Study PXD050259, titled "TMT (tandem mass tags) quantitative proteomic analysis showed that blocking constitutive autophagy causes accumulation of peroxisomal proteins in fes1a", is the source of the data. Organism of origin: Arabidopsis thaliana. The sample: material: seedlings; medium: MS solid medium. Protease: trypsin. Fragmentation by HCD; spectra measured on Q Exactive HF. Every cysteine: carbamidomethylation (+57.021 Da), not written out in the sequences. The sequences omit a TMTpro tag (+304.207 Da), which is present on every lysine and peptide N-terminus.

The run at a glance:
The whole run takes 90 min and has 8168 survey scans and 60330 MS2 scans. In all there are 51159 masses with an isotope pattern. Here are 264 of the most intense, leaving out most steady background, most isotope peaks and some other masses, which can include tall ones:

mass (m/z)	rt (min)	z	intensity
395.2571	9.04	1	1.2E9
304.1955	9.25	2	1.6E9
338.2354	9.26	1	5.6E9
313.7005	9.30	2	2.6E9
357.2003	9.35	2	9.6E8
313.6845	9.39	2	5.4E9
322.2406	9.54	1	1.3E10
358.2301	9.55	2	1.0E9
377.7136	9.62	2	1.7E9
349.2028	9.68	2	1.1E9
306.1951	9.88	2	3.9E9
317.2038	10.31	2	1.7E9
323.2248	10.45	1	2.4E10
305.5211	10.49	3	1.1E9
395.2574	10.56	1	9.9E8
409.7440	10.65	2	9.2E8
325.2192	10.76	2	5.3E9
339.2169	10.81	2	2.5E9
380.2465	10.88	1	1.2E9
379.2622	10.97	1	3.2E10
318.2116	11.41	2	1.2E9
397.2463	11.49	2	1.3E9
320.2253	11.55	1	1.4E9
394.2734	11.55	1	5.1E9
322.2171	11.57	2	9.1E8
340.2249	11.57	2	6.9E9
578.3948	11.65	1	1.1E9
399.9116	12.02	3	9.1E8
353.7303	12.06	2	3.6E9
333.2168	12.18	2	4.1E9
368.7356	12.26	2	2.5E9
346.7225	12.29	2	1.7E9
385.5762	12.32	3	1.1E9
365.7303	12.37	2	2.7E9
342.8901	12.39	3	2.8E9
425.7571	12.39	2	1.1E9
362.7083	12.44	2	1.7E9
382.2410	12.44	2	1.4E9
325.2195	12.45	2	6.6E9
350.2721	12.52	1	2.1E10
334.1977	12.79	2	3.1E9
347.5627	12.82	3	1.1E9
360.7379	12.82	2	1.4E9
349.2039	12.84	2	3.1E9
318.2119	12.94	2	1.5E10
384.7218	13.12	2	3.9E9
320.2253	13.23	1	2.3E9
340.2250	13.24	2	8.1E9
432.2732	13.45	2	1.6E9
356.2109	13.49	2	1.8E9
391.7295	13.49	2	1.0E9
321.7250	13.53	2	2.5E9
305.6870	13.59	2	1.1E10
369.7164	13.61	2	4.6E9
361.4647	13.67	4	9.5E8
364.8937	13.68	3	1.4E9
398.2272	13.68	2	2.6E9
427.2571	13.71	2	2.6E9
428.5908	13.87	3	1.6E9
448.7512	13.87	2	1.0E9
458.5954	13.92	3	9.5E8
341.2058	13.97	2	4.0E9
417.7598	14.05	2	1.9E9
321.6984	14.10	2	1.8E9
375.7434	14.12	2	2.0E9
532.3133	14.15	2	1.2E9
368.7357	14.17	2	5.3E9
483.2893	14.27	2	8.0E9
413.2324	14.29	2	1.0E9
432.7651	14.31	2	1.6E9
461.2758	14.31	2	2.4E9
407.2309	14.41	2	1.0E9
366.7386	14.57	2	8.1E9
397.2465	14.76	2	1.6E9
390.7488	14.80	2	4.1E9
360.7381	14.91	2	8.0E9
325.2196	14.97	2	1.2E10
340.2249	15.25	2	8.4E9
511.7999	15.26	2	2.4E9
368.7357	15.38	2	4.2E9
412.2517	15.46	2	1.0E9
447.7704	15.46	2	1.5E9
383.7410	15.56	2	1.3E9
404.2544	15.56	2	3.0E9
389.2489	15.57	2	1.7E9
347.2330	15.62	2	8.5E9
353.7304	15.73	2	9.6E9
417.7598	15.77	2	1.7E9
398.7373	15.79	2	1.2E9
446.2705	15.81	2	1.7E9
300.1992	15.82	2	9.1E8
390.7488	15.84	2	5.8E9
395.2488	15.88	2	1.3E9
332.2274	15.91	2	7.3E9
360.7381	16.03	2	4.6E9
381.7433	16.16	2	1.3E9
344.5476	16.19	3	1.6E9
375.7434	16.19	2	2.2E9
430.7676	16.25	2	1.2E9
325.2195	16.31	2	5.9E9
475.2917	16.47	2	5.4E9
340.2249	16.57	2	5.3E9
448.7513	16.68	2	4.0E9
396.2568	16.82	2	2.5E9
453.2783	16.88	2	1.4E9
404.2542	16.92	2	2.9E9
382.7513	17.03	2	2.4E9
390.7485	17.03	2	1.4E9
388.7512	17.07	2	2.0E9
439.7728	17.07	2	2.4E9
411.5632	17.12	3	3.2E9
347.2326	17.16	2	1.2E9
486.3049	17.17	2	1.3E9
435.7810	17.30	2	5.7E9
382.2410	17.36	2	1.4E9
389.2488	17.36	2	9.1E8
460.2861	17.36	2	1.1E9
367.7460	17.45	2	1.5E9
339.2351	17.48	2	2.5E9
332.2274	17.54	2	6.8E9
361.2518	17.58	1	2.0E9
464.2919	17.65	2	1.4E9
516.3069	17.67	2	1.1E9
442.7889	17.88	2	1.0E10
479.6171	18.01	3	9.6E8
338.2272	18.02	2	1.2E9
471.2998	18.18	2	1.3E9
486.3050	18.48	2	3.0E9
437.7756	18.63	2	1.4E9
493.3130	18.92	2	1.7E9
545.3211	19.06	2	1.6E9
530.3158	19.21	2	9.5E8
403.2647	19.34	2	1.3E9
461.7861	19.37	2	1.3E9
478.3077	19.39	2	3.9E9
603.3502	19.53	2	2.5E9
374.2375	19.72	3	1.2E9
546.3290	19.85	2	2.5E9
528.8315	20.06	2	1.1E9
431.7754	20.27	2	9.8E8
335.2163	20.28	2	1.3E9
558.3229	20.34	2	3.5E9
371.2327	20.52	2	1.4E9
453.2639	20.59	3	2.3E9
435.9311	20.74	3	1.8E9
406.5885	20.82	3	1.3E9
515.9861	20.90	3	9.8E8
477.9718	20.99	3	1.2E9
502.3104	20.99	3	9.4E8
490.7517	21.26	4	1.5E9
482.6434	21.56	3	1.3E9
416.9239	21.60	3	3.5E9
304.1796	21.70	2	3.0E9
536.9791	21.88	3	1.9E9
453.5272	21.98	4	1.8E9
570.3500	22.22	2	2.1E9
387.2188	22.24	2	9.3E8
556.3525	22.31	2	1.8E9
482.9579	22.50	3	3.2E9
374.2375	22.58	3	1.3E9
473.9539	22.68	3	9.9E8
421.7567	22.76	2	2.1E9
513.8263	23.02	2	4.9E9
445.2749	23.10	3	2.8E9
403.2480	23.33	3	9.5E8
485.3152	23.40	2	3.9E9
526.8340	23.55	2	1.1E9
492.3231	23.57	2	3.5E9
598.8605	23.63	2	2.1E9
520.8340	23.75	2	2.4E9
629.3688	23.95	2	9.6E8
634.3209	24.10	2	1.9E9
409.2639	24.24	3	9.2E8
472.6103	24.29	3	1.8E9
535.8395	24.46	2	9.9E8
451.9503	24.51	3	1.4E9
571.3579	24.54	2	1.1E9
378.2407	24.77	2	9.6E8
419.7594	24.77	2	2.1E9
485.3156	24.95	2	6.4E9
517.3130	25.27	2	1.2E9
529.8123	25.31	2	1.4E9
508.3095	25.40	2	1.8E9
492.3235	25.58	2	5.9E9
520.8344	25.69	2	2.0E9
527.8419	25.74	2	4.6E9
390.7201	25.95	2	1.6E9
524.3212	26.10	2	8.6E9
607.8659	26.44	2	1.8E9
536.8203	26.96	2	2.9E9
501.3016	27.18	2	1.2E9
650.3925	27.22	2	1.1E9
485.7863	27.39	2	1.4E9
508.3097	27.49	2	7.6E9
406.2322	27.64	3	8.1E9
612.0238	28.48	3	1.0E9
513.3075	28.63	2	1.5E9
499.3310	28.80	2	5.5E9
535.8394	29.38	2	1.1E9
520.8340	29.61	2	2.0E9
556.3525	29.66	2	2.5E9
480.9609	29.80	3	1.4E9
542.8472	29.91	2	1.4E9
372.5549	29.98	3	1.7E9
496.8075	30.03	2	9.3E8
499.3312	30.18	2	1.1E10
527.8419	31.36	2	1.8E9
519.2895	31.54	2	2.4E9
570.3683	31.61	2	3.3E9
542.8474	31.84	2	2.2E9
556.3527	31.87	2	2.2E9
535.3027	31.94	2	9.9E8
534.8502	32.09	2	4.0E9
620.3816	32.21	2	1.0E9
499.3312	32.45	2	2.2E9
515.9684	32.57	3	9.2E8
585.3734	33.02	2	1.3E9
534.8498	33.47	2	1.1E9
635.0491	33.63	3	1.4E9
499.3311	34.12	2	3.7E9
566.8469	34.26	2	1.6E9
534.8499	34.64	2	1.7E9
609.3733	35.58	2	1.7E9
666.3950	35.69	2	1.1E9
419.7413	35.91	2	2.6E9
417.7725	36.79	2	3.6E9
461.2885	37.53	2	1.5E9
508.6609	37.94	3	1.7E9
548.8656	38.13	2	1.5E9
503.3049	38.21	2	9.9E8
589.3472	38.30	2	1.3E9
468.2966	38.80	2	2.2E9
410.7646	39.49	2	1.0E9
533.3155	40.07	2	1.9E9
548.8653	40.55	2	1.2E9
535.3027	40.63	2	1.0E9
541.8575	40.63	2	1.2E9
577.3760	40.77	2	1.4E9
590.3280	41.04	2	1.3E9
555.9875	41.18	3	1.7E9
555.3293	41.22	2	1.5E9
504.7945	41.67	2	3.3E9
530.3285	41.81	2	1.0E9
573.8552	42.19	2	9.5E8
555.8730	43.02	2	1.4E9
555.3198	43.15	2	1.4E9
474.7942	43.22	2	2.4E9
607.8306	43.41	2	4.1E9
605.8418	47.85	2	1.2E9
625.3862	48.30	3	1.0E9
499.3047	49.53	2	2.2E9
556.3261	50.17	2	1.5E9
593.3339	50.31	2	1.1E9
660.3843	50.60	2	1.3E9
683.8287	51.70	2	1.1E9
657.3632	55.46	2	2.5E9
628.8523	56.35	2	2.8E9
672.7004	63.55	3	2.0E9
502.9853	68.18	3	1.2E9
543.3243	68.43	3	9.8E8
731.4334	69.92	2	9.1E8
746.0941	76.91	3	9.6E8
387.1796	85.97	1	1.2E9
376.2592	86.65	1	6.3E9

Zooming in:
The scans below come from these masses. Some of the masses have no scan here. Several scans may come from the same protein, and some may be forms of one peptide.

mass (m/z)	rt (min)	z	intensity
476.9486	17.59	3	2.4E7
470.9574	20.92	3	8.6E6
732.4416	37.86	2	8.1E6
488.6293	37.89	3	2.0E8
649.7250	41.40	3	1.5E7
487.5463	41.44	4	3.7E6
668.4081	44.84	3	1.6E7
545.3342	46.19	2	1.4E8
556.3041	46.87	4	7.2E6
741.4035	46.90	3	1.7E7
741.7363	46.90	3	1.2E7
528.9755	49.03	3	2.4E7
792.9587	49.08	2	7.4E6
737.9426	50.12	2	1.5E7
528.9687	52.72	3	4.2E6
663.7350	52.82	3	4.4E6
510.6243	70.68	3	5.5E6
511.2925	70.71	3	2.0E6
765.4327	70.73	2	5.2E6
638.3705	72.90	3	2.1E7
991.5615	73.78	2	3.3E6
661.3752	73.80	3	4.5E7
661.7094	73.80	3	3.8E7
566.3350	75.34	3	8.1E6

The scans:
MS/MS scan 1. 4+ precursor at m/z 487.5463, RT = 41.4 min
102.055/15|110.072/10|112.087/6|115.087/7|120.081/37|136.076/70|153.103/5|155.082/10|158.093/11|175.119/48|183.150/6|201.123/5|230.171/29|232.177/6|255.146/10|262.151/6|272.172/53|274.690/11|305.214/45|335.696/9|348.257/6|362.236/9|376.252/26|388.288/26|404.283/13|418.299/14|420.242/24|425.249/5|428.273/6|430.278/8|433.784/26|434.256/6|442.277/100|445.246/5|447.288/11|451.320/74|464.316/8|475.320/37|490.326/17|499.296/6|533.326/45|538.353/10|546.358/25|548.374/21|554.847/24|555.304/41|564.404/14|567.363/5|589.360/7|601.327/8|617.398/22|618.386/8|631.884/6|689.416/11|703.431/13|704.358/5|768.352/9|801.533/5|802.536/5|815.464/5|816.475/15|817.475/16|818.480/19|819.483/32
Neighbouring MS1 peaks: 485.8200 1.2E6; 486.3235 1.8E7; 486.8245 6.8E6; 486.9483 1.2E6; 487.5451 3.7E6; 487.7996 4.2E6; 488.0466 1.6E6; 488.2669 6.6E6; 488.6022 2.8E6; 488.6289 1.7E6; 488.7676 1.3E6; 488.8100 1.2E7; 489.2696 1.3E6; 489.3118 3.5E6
Peptide matches:
#1 EKLEVDSSK [99%]
Annotation:
ion	m/z
immonium E	102.06
cleaved tag	305.21
y5²⁺	420.24
b2²⁺	433.78
b1	434.26
y1	451.32
b3²⁺	490.33
y2	538.35
b4²⁺	554.85

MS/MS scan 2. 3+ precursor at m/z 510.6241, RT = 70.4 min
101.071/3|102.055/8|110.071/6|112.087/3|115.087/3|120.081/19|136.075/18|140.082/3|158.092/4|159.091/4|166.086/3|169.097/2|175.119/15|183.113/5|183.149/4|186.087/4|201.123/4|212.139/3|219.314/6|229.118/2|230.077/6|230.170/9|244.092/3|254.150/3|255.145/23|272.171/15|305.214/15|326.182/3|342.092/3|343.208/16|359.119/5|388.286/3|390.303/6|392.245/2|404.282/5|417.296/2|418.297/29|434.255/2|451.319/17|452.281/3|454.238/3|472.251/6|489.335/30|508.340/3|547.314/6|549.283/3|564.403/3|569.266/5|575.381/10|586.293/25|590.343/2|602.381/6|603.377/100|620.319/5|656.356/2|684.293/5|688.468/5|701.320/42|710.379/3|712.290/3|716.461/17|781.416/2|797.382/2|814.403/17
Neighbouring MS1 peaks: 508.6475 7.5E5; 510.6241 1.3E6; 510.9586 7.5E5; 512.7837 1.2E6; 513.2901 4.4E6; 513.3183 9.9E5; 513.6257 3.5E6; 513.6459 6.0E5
Peptide matches:
#1 LANILDNEAPR [99%]
Annotation:
ion	m/z
immonium E	102.06
immonium R-NH3	112.09
y1-NH3	158.09
int AP	169.10
y1	175.12
int AN	186.09
int LD-CO	201.12
int LD	229.12
int DN	230.08
int NE	244.09
y2-NH3	255.15
y2	272.17
cleaved tag	305.21
y3-NH3	326.18
y3	343.21
int DNE	359.12
a1	390.30
b1	418.30
y4-H2O	454.24
y4	472.25
b2	489.34
y5-NH3	569.27
a3	575.38
y5	586.29
b3	603.38
y6-NH3	684.29
a4	688.47
y6	701.32
b4	716.46
y7-NH3	797.38
y7	814.40

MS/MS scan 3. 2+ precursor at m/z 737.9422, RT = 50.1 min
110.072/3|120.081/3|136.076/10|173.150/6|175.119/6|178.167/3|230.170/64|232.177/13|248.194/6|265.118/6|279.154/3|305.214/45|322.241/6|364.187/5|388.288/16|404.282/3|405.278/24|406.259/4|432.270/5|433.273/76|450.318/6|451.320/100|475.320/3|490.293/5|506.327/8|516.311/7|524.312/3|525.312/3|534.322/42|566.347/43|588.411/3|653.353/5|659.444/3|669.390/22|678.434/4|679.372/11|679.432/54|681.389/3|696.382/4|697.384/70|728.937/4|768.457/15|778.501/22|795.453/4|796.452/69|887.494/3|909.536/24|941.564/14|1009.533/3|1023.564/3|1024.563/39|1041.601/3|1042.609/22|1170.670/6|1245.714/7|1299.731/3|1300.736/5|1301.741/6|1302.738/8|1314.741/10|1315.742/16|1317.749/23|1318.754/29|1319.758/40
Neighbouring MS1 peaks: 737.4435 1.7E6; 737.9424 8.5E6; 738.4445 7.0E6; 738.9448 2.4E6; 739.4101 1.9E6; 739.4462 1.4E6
Peptide matches:
#1 QTYVLDK [99%]
Annotation:
ion	m/z
immonium Y	136.08
int TY	265.12
cleaved tag	305.21
int TYV	364.19
a1	405.28
b1	433.27
y1	451.32
a2	506.33
b2-H2O	516.31
b2	534.32
y2	566.35
a3	669.39
b3-H2O	679.37
y3	679.43
b3	697.38
prec-H2O²⁺	728.94
a4	768.46
y4	778.50
b4	796.45
b5	909.54
y5	941.56
b6	1024.56
y6	1042.61

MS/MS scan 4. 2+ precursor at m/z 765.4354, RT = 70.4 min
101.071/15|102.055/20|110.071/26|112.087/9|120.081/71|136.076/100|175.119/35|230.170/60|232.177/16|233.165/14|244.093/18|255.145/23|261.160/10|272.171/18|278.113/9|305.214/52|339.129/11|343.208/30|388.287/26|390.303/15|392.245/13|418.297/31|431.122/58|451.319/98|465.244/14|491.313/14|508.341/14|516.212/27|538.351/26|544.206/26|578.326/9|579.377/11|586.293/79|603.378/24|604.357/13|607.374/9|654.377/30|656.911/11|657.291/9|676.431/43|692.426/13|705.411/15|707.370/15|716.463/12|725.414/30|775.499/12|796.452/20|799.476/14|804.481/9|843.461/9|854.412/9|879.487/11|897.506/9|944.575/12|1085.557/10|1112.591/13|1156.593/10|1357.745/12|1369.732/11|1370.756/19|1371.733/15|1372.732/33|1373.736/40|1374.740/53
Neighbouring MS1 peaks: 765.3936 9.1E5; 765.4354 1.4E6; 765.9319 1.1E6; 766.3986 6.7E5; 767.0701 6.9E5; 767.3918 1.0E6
Same neutral mass as scan 2, in a different charge state and at about the same time. The peaks in common include that scan's b1, b3, b4, y1, y2, y3 and y5.
Peptide matches:
#1 LANILDNEAPR [99%]
Annotation:
ion	m/z
immonium E	102.06
immonium R-NH3	112.09
y1	175.12
y2-NH3	255.15
y2	272.17
cleaved tag	305.21
y3	343.21
a1	390.30
b1	418.30
y5	586.29
b3	603.38
b4	716.46
b6	944.58

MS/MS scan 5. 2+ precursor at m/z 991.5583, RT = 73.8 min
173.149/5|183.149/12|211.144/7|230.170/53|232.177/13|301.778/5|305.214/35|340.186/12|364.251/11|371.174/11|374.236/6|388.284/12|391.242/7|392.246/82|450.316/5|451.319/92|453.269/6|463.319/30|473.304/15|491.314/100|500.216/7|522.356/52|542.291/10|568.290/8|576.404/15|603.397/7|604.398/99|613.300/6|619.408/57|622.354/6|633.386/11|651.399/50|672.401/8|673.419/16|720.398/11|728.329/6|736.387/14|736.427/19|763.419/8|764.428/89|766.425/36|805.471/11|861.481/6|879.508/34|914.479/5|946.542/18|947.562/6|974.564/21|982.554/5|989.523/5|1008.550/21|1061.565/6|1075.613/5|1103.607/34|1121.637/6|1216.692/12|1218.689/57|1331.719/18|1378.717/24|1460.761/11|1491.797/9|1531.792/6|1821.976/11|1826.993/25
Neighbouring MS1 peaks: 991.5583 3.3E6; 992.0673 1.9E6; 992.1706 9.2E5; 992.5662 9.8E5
Peptide matches:
#1 SVICPLELDEAK [99%]
Annotation:
ion	m/z
int PL-CO	183.15
int PL	211.14
cleaved tag	305.21
int PLE	340.19
a1	364.25
int ICP	371.17
b1	392.25
y1	451.32
int PLEL	453.27
a2	463.32
b2-H2O	473.30
b2	491.31
int CPLE	500.22
y2	522.36
a3	576.40
b3	604.40
y3-H2O	633.39
y3	651.40
b4	764.43
y4	766.43
b5	861.48
y5	879.51
b6	974.56
prec-H2O²⁺	982.55
y6	1008.55
a7	1075.61
b7	1103.61
y7	1121.64
b8	1216.69
y8	1218.69
b9	1331.72
y9	1378.72
b10	1460.76
y10	1491.80
b11	1531.79

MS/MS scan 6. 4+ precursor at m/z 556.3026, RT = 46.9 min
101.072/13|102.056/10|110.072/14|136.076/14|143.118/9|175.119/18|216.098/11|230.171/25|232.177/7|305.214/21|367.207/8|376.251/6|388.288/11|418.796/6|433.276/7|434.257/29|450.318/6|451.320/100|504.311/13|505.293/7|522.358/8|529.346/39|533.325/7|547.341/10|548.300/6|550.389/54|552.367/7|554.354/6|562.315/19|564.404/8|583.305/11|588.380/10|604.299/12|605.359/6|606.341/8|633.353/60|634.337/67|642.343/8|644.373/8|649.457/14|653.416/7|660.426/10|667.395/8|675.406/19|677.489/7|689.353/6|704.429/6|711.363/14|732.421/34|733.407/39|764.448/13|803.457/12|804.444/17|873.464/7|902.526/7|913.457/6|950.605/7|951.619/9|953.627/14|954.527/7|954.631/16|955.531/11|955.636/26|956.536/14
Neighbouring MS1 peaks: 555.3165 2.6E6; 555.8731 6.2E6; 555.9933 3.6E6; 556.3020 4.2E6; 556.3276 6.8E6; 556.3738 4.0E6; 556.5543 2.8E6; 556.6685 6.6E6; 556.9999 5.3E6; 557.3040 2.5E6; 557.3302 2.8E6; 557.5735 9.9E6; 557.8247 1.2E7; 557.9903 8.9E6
Peptide matches:
#1 AGAEVIGISGDDSASHK [99%]
Annotation:
ion	m/z
immonium E	102.06
immonium H	110.07
cleaved tag	305.21
b1	376.25
b2	433.28
y1	451.32
b3	504.31
y2	588.38
y9²⁺	604.30
a4	605.36
b4	633.35
y3	675.41
y11²⁺	689.35
a5	704.43
b5	732.42
b7	902.53

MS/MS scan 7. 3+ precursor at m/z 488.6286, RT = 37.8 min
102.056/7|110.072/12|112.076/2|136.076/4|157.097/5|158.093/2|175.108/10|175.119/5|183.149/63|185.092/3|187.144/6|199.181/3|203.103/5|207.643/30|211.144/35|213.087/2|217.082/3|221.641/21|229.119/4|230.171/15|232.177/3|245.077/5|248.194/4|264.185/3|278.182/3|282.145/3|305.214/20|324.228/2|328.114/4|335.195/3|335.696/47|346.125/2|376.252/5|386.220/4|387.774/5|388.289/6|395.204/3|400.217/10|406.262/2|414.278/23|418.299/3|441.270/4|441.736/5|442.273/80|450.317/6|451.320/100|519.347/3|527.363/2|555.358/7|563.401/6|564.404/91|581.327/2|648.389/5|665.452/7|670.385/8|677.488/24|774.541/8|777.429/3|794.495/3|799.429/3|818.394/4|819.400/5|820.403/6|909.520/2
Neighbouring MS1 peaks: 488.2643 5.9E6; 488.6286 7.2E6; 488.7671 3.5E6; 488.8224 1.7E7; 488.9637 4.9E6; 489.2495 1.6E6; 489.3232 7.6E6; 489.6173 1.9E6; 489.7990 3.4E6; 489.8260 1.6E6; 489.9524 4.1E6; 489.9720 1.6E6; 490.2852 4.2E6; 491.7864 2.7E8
Peptide matches:
#1 HIDETLK [99%]
Annotation:
ion	m/z
immonium E	102.06
immonium H	110.07
int DE-CO	217.08
b1²⁺	221.64
int ID	229.12
int DE	245.08
b2²⁺	278.18
cleaved tag	305.21
int DET-H2O	328.11
b3²⁺	335.70
int DET	346.13
b4²⁺	400.22
a1	414.28
b5-H2O²⁺	441.74
b1	442.27
y1	451.32
a2	527.36
b2	555.36
y2	564.40
y3	665.45
b3	670.39
y4	794.50
b4	799.43
y5	909.52

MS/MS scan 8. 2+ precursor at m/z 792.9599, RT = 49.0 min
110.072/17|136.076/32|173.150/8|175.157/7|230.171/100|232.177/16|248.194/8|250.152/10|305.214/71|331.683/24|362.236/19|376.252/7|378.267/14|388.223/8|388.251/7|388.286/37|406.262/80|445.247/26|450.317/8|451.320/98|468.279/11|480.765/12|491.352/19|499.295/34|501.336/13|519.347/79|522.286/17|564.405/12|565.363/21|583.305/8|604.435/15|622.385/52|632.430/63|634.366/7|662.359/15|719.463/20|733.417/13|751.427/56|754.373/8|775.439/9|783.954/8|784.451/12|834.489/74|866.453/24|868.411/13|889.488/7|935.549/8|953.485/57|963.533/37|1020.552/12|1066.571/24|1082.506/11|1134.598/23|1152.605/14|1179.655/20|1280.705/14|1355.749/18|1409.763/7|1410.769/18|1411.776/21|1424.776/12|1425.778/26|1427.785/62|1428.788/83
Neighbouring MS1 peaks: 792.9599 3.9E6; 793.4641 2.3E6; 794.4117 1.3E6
Peptide matches:
#1 TLLSDEGNK [99%]
Annotation:
ion	m/z
cleaved tag	305.21
a1	378.27
b1	406.26
y1	451.32
a2	491.35
b2-H2O	501.34
b2	519.35
y2	565.36
a3	604.44
y3	622.39
b3	632.43
b4	719.46
y4-H2O	733.42
y4	751.43
prec-H2O²⁺	783.95
prec-NH3²⁺	784.45
b5	834.49
y5	866.45
y6	953.49
b6	963.53
b7	1020.55
y7	1066.57
b8	1134.60
y8	1179.66

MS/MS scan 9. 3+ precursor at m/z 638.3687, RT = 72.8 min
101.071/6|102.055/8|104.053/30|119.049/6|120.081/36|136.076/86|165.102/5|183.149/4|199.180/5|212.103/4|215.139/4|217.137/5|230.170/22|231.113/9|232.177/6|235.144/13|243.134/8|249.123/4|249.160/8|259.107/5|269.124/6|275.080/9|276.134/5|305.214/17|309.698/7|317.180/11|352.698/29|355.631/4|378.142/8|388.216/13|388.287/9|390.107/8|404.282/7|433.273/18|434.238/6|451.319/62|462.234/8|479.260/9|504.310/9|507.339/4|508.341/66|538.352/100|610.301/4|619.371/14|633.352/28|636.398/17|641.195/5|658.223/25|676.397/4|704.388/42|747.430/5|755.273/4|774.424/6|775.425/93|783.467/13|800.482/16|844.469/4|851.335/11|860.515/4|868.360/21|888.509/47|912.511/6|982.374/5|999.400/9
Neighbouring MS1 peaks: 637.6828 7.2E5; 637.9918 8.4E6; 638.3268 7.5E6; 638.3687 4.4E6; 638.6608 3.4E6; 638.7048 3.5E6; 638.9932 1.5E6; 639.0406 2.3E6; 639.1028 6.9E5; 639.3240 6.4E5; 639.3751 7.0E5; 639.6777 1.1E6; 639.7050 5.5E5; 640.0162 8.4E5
Peptide matches:
#1 QAEAALIEFQGK [99%]
Annotation:
ion	m/z
immonium Q	101.07
immonium E	102.06
immonium F	120.08
int IE-CO	215.14
int IE	243.13
int FQ	276.13
cleaved tag	305.21
b1	433.27
y1	451.32
b2	504.31
y2	508.34
y3-NH3	619.37
b3	633.35
y3	636.40
a4	676.40
b4	704.39
a5	747.43
b5	775.43
y4	783.47
a6	860.52
b6	888.51
y5	912.51

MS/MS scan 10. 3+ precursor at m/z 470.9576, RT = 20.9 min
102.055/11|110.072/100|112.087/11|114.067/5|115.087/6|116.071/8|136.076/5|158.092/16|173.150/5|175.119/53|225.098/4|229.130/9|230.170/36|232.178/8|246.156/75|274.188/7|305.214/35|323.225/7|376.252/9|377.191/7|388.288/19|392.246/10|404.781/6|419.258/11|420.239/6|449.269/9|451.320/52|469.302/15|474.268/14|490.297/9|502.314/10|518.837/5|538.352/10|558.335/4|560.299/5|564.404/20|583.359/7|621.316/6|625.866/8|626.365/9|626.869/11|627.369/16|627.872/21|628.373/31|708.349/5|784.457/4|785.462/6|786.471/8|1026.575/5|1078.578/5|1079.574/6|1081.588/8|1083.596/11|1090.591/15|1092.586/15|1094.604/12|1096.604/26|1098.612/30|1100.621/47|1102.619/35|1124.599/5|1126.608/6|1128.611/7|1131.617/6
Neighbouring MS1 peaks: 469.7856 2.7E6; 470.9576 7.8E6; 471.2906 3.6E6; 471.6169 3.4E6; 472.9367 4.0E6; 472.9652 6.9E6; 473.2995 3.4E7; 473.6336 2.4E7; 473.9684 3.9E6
Peptide matches:
#1 AKEVEAR [90%]
Annotation:
ion	m/z
immonium E	102.06
immonium R-NH3	112.09
y1-NH3	158.09
y1	175.12
y2-NH3	229.13
y2	246.16
cleaved tag	305.21
b1	376.25
b2²⁺	404.78
b3²⁺	469.30
y4	474.27
b4²⁺	518.84
b5²⁺	583.36

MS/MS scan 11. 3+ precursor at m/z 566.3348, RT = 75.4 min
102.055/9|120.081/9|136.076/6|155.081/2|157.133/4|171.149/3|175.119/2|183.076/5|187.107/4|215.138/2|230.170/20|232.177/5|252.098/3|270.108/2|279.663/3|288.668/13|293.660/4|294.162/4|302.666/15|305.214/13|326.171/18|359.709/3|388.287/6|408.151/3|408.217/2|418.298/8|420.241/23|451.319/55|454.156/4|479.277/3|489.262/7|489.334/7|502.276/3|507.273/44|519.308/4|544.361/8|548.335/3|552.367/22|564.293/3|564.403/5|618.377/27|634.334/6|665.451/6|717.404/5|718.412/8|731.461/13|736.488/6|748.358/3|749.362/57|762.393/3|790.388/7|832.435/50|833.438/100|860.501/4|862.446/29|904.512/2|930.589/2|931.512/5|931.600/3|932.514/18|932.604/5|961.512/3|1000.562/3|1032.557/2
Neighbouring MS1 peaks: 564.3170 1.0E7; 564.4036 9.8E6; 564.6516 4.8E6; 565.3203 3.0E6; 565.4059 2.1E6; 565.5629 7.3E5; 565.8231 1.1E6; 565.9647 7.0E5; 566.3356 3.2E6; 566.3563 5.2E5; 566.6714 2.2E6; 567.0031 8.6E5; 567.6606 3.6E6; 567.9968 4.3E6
Peptide matches:
#1 DVDDLVALTK [99%]
Annotation:
ion	m/z
cleaved tag	305.21
b1	420.24
y1	451.32
b2	519.31
y2	552.37
b3	634.33
y3	665.45
y4	736.49
b4	749.36
b5	862.45
b6	961.51
b7	1032.56

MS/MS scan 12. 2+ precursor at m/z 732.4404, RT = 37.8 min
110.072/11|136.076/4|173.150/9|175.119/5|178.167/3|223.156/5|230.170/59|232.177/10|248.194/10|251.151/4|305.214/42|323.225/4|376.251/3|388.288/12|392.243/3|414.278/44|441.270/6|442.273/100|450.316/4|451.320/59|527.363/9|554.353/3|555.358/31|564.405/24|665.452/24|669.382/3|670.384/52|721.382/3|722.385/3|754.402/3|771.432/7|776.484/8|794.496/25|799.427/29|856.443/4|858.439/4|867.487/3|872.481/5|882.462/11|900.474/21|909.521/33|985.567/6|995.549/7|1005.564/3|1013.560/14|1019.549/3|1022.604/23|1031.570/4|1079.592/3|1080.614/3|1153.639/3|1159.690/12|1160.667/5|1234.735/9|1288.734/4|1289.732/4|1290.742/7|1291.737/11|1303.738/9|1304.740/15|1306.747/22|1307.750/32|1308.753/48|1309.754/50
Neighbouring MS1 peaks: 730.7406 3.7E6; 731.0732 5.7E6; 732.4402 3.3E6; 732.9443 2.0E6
The same neutral mass as scan 7, at another charge and at about the same time. Shared peaks include that scan's b2, b3, b4, y1, y2, y3, y4 and y5.
Peptide matches:
#1 HIDETLK [99%]
Annotation:
ion	m/z
immonium H	110.07
cleaved tag	305.21
a1	414.28
b1	442.27
y1	451.32
a2	527.36
b2	555.36
y2	564.41
y3	665.45
b3	670.38
a4	771.43
y4-H2O	776.48
y4	794.50
b4	799.43
a5	872.48
b5-H2O	882.46
b5	900.47
y5	909.52
a6	985.57
b6-H2O	995.55
b6	1013.56
y6	1022.60

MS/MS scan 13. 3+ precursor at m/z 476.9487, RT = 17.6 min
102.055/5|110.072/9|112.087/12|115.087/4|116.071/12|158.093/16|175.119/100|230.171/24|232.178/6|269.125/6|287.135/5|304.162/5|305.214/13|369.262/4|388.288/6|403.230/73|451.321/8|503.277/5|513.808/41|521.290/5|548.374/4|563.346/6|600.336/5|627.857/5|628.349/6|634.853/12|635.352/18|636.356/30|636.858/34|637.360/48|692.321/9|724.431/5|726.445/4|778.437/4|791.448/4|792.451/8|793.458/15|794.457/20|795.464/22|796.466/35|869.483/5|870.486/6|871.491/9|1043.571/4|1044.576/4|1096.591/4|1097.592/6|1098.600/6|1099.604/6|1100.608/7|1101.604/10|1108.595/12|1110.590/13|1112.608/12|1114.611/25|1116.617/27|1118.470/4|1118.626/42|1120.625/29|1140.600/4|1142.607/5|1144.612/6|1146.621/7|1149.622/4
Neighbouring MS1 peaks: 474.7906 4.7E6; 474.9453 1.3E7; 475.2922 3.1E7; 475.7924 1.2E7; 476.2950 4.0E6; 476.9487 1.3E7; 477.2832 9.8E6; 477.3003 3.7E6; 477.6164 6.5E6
Peptide matches:
#1 KSSDVER [90%]
Annotation:
ion	m/z
immonium E	102.06
immonium R-NH3	112.09
y1-NH3	158.09
y1	175.12
y2-NH3	287.14
y2	304.16
cleaved tag	305.21
b1²⁺	369.26
y3	403.23
b4²⁺	513.81
b5²⁺	563.35
b6²⁺	627.86
y6	692.32

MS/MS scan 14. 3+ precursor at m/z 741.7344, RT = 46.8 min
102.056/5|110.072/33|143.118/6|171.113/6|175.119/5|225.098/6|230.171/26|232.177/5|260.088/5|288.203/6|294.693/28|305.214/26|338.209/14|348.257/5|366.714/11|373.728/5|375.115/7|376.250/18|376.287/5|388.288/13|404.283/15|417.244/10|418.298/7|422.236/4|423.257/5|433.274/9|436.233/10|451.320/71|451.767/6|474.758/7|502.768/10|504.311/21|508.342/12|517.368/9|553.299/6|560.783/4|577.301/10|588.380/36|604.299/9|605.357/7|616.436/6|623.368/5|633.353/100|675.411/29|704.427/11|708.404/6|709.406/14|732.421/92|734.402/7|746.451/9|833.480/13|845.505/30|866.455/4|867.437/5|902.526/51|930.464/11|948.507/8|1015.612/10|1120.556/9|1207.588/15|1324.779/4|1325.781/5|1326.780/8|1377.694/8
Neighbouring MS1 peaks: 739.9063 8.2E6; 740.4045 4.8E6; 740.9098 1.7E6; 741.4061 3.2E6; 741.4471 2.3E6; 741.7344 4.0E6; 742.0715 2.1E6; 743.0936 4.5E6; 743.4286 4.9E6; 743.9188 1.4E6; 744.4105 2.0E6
Peptide matches:
#1 AGAEVIGISGDDSASHK picked at isotope +1 [99%]
Annotation:
ion	m/z
immonium E	102.06
immonium H	110.07
int IG-CO	143.12
int IG	171.11
int SH	225.10
int SGD	260.09
y2²⁺	294.69
cleaved tag	305.21
y3²⁺	338.21
a1	348.26
y4²⁺	373.73
int SGDD	375.12
b1	376.25
y5²⁺	417.24
b2	433.27
y1	451.32
y6²⁺	474.76
b3	504.31
y8²⁺	560.78
y2	588.38
y9²⁺	604.30
a4	605.36
b4	633.35
y3	675.41
a5	704.43
b5	732.42
y4	746.45
y5	833.48
b6	845.51
b7	902.53
y6	948.51
b8	1015.61
y8	1120.56
y9	1207.59
y11	1377.69

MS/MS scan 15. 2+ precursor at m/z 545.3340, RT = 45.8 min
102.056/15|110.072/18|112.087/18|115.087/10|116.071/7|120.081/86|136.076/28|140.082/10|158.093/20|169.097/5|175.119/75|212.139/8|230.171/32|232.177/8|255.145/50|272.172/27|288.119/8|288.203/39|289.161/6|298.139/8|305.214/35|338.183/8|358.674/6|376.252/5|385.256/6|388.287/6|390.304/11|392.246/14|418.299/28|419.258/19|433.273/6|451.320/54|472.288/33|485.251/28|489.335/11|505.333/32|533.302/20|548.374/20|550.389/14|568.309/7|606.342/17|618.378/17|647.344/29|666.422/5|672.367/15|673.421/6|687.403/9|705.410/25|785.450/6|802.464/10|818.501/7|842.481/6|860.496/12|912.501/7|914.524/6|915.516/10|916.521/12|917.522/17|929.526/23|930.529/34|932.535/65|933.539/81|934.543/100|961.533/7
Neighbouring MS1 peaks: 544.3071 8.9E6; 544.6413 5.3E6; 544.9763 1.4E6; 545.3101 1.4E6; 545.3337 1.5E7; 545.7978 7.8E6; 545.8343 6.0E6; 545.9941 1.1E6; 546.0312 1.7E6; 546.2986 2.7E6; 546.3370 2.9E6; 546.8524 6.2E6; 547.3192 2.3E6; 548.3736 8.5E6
Peptide matches:
#1 IAESLPR [98%]
Annotation:
ion	m/z
immonium E	102.06
immonium R-NH3	112.09
y1-NH3	158.09
y1	175.12
y2-NH3	255.15
y2	272.17
int AES	288.12
cleaved tag	305.21
y3	385.26
a1	390.30
b1	418.30
y4	472.29
b2	489.34
b3	618.38
y6	672.37
b4-H2O	687.40
b4	705.41
b5	818.50

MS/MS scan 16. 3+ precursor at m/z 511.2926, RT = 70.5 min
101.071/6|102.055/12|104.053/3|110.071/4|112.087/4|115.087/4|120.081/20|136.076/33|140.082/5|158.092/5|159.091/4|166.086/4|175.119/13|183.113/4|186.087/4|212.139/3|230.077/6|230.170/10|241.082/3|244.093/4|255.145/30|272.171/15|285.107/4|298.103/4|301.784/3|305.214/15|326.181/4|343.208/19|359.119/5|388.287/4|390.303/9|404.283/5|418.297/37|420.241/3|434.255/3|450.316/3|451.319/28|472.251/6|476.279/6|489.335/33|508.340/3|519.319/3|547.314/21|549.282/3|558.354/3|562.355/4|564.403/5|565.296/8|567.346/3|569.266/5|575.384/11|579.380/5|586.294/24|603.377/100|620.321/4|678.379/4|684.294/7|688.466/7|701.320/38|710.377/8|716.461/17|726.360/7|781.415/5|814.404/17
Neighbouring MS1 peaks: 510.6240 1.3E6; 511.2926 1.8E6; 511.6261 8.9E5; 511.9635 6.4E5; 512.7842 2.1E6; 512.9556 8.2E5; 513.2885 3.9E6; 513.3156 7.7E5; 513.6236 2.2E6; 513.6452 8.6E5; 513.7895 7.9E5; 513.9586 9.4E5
Peptide matches:
#1 LANILDNEAPR picked at isotope +2 [99%]
Annotation:
ion	m/z
immonium E	102.06
immonium R-NH3	112.09
y1-NH3	158.09
y1	175.12
int AN	186.09
int DN	230.08
int NE	244.09
y2-NH3	255.15
y2	272.17
cleaved tag	305.21
y3-NH3	326.18
y3	343.21
int DNE	359.12
a1	390.30
b1	418.30
y4	472.25
b2	489.34
y5-NH3	569.27
a3	575.38
y5	586.29
b3	603.38
y6-NH3	684.29
a4	688.47
y6	701.32
b4	716.46
y7	814.40

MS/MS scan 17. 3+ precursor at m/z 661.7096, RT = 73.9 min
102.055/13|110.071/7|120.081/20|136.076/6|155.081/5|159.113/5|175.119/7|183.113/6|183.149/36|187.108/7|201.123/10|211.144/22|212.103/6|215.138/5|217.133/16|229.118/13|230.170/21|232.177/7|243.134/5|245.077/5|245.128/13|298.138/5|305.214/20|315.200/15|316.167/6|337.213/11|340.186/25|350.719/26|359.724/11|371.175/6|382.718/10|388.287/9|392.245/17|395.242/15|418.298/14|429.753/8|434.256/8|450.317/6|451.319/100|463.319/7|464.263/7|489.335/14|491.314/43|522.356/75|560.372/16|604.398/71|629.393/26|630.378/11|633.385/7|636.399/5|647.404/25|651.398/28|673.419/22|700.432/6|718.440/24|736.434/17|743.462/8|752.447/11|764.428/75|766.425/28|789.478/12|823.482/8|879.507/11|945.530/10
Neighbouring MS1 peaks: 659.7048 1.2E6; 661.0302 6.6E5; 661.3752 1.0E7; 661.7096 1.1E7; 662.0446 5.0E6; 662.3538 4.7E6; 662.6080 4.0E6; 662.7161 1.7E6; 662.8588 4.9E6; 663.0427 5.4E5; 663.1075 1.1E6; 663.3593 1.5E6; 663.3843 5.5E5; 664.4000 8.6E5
Peptide matches:
#1 SVICPLELDEAK picked at isotope +1 [99%]
Annotation:
ion	m/z
immonium E	102.06
int PL-CO	183.15
int LD-CO	201.12
int PL	211.14
int LE-CO	215.14
int LD	229.12
int LE	243.13
int DE	245.08
cleaved tag	305.21
int PLE	340.19
int ICP	371.18
b1	392.25
y1	451.32
a2	463.32
b2	491.31
y2	522.36
b3	604.40
y3-H2O	633.39
y3	651.40
a4	736.43
b4	764.43
y4	766.43
y5	879.51

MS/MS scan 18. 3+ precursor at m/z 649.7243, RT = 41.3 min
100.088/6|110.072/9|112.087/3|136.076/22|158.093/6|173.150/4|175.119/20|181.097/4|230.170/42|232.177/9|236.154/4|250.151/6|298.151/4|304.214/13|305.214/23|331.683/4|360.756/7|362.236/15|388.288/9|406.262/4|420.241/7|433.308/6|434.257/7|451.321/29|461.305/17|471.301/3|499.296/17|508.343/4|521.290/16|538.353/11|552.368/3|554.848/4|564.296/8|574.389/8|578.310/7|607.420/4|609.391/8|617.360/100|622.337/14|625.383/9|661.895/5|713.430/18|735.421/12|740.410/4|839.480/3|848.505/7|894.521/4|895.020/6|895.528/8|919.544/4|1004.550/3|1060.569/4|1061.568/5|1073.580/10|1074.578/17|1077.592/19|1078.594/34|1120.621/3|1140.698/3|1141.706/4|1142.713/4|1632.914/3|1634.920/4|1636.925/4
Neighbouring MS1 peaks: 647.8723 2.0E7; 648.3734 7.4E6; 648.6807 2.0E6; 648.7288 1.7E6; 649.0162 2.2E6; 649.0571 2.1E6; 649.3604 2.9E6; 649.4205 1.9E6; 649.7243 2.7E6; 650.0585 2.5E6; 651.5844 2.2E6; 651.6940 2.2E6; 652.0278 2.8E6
Same neutral mass as scan 1, in a different charge state and at about the same time. Shared peaks include that scan's b1, b4²⁺, y1, y2 and y5²⁺.
Peptide matches:
#1 EKLEVDSSK [90%]
Annotation:
ion	m/z
cleaved tag	305.21
a1	406.26
y5²⁺	420.24
y1-H2O	433.31
b1	434.26
y1	451.32
y2	538.35
b4²⁺	554.85
y3	625.38
b6²⁺	661.90
y4	740.41
y5	839.48

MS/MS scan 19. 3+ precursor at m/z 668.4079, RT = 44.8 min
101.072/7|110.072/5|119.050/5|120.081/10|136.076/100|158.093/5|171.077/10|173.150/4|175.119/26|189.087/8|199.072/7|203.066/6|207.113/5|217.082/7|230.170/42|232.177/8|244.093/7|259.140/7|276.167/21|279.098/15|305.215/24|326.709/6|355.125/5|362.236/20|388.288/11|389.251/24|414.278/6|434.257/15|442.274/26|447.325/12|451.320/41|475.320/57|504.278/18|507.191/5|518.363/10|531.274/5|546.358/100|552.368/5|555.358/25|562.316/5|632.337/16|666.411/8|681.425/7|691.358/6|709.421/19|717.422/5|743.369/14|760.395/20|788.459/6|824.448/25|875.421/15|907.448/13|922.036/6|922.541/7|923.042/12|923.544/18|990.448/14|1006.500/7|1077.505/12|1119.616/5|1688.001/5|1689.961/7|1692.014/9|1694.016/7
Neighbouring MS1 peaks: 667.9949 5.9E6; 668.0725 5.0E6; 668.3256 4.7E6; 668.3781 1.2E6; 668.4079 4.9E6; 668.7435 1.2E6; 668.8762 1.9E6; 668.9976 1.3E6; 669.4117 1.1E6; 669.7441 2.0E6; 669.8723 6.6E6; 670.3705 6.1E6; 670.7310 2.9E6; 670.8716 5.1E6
Peptide matches:
#1 EQETDVLKK picked at isotope +1 [85%]
#2 anything else [15%]
Annotation:
ion	m/z
immonium Q	101.07
cleaved tag	305.22
b1	434.26
y1	451.32
b2	562.32
b3	691.36
b6	1006.50

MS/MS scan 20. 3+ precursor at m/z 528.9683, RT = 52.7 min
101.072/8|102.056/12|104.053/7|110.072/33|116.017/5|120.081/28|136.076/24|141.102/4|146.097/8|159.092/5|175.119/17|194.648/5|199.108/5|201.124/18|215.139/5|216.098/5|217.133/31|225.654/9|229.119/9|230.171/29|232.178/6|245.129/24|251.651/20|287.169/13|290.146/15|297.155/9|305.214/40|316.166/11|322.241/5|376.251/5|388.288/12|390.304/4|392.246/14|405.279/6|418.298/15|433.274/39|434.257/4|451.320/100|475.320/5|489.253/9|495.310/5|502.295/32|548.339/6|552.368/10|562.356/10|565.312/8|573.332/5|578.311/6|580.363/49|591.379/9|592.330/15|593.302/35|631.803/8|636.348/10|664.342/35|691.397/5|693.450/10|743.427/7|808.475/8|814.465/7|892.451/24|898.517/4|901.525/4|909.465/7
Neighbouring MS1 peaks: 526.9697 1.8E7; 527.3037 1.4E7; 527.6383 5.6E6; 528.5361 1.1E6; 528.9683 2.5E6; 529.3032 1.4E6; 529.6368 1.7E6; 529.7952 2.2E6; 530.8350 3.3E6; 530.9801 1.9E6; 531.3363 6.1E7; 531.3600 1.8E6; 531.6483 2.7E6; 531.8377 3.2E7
Peptide matches:
#1 QCALDLEK [99%]
Annotation:
ion	m/z
immonium Q	101.07
immonium E	102.06
cleaved tag	305.21
a1	405.28
b1	433.27
y1	451.32
y2-H2O	562.36
a2	565.31
y2	580.36
b2	593.30
a3	636.35
b3	664.34
y3	693.45
y4	808.48
b5	892.45

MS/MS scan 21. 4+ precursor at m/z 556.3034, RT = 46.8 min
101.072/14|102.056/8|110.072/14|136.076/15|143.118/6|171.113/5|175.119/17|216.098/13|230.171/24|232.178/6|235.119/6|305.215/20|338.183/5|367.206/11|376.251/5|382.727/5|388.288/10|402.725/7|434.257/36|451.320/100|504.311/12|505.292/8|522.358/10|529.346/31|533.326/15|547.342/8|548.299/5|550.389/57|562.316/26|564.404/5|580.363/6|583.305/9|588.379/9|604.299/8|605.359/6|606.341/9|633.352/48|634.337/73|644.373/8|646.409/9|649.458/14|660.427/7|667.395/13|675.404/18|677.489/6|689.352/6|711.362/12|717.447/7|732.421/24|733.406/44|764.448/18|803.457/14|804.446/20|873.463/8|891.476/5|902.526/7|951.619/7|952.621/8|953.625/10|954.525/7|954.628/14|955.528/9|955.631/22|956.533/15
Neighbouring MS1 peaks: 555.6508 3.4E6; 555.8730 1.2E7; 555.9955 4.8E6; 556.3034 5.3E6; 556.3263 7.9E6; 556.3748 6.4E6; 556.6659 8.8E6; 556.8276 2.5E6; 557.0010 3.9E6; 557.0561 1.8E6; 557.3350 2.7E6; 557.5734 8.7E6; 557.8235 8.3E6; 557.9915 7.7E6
Same precursor as scan 6 and at about the same time. Recurring here: that scan's b3, b4, b5, b7, y1, y2, y9²⁺ and y11²⁺.
Peptide matches:
#1 AGAEVIGISGDDSASHK [99%]
Annotation:
ion	m/z
immonium E	102.06
immonium H	110.07
cleaved tag	305.22
b1	376.25
y1	451.32
b3	504.31
y2	588.38
y9²⁺	604.30
a4	605.36
b4	633.35
y11²⁺	689.35
b5	732.42
b7	902.53

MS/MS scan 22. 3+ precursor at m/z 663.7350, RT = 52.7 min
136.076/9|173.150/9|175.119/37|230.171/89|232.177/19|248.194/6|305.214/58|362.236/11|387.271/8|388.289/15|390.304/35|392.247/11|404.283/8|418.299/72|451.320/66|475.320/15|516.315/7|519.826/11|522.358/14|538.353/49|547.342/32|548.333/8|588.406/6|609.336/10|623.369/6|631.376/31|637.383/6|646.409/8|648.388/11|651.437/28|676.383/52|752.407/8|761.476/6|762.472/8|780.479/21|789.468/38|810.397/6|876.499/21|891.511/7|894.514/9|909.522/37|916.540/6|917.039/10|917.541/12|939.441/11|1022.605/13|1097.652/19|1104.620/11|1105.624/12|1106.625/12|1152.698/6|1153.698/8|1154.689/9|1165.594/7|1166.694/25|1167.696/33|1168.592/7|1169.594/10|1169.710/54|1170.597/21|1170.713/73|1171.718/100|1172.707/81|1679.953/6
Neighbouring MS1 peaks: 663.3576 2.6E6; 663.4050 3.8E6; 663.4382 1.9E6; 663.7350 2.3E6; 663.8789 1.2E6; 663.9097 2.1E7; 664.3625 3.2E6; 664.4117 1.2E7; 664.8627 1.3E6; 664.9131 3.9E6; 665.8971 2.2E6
Peptide matches:
#1 SVKDVVDDAK picked at isotope +1 [85%]
#2 anything else [15%]
Annotation:
ion	m/z
cleaved tag	305.21
b1	392.25
y1	451.32
b4²⁺	519.83
y2	522.36
y3	637.38
y4	752.41

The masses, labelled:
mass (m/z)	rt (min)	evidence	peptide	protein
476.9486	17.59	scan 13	KSSDVER	CRWN1
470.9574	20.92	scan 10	AKEVEAR	CRWN1
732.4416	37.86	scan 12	HIDETLK	PRXQ
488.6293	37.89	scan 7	HIDETLK	PRXQ
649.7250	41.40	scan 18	EKLEVDSSK	CRWN1
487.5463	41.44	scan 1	EKLEVDSSK	CRWN1
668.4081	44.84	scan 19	EQETDVLKK picked at isotope +1	CRWN1
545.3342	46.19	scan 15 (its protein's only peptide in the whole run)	IAESLPR	hypothetical protein (A0A384LNT5) (rests on one peptide)
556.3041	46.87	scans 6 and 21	AGAEVIGISGDDSASHK	PRXQ
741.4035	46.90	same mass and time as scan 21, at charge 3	AGAEVIGISGDDSASHK	PRXQ
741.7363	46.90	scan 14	AGAEVIGISGDDSASHK picked at isotope +1	PRXQ
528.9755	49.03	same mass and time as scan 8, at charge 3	TLLSDEGNK	PRXQ
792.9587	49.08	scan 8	TLLSDEGNK	PRXQ
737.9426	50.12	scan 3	QTYVLDK	PRXQ
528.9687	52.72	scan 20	QCALDLEK	CRWN1
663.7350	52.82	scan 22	SVKDVVDDAK picked at isotope +1	CRWN1
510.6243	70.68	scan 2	LANILDNEAPR	CRWN1
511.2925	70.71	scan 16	LANILDNEAPR picked at isotope +2	CRWN1
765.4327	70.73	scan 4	LANILDNEAPR	CRWN1
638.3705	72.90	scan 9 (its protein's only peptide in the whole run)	QAEAALIEFQGK	hypothetical protein (A0A654FMW9) (rests on one peptide)
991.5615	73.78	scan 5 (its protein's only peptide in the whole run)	SVICPLELDEAK	TMN1 (rests on one peptide)
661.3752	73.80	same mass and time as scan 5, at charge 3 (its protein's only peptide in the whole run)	SVICPLELDEAK	TMN1 (rests on one peptide)
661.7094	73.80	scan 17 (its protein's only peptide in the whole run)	SVICPLELDEAK picked at isotope +1	TMN1 (rests on one peptide)
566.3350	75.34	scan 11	DVDDLVALTK	CRWN1

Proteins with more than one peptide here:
- Scans 1, 2, 4, 10, 11, 13, 16, 18, 19, 20 and 22: 8 peptides of Protein CROWDED NUCLEI 1 (CRWN1, F4HRT5). These scans cover residues 128-135, 189-195, 197-203, 306-314, 675-683, 696-705, 757-767 and 908-917 of its 1132 residues.
- Scans 3, 6, 7, 8, 12, 14 and 21: 4 peptides of Peroxiredoxin Q, chloroplastic (PRXQ, Q9LU86). These scans cover residues 128-144, 155-163, 182-188 and 205-211 of its 216 residues.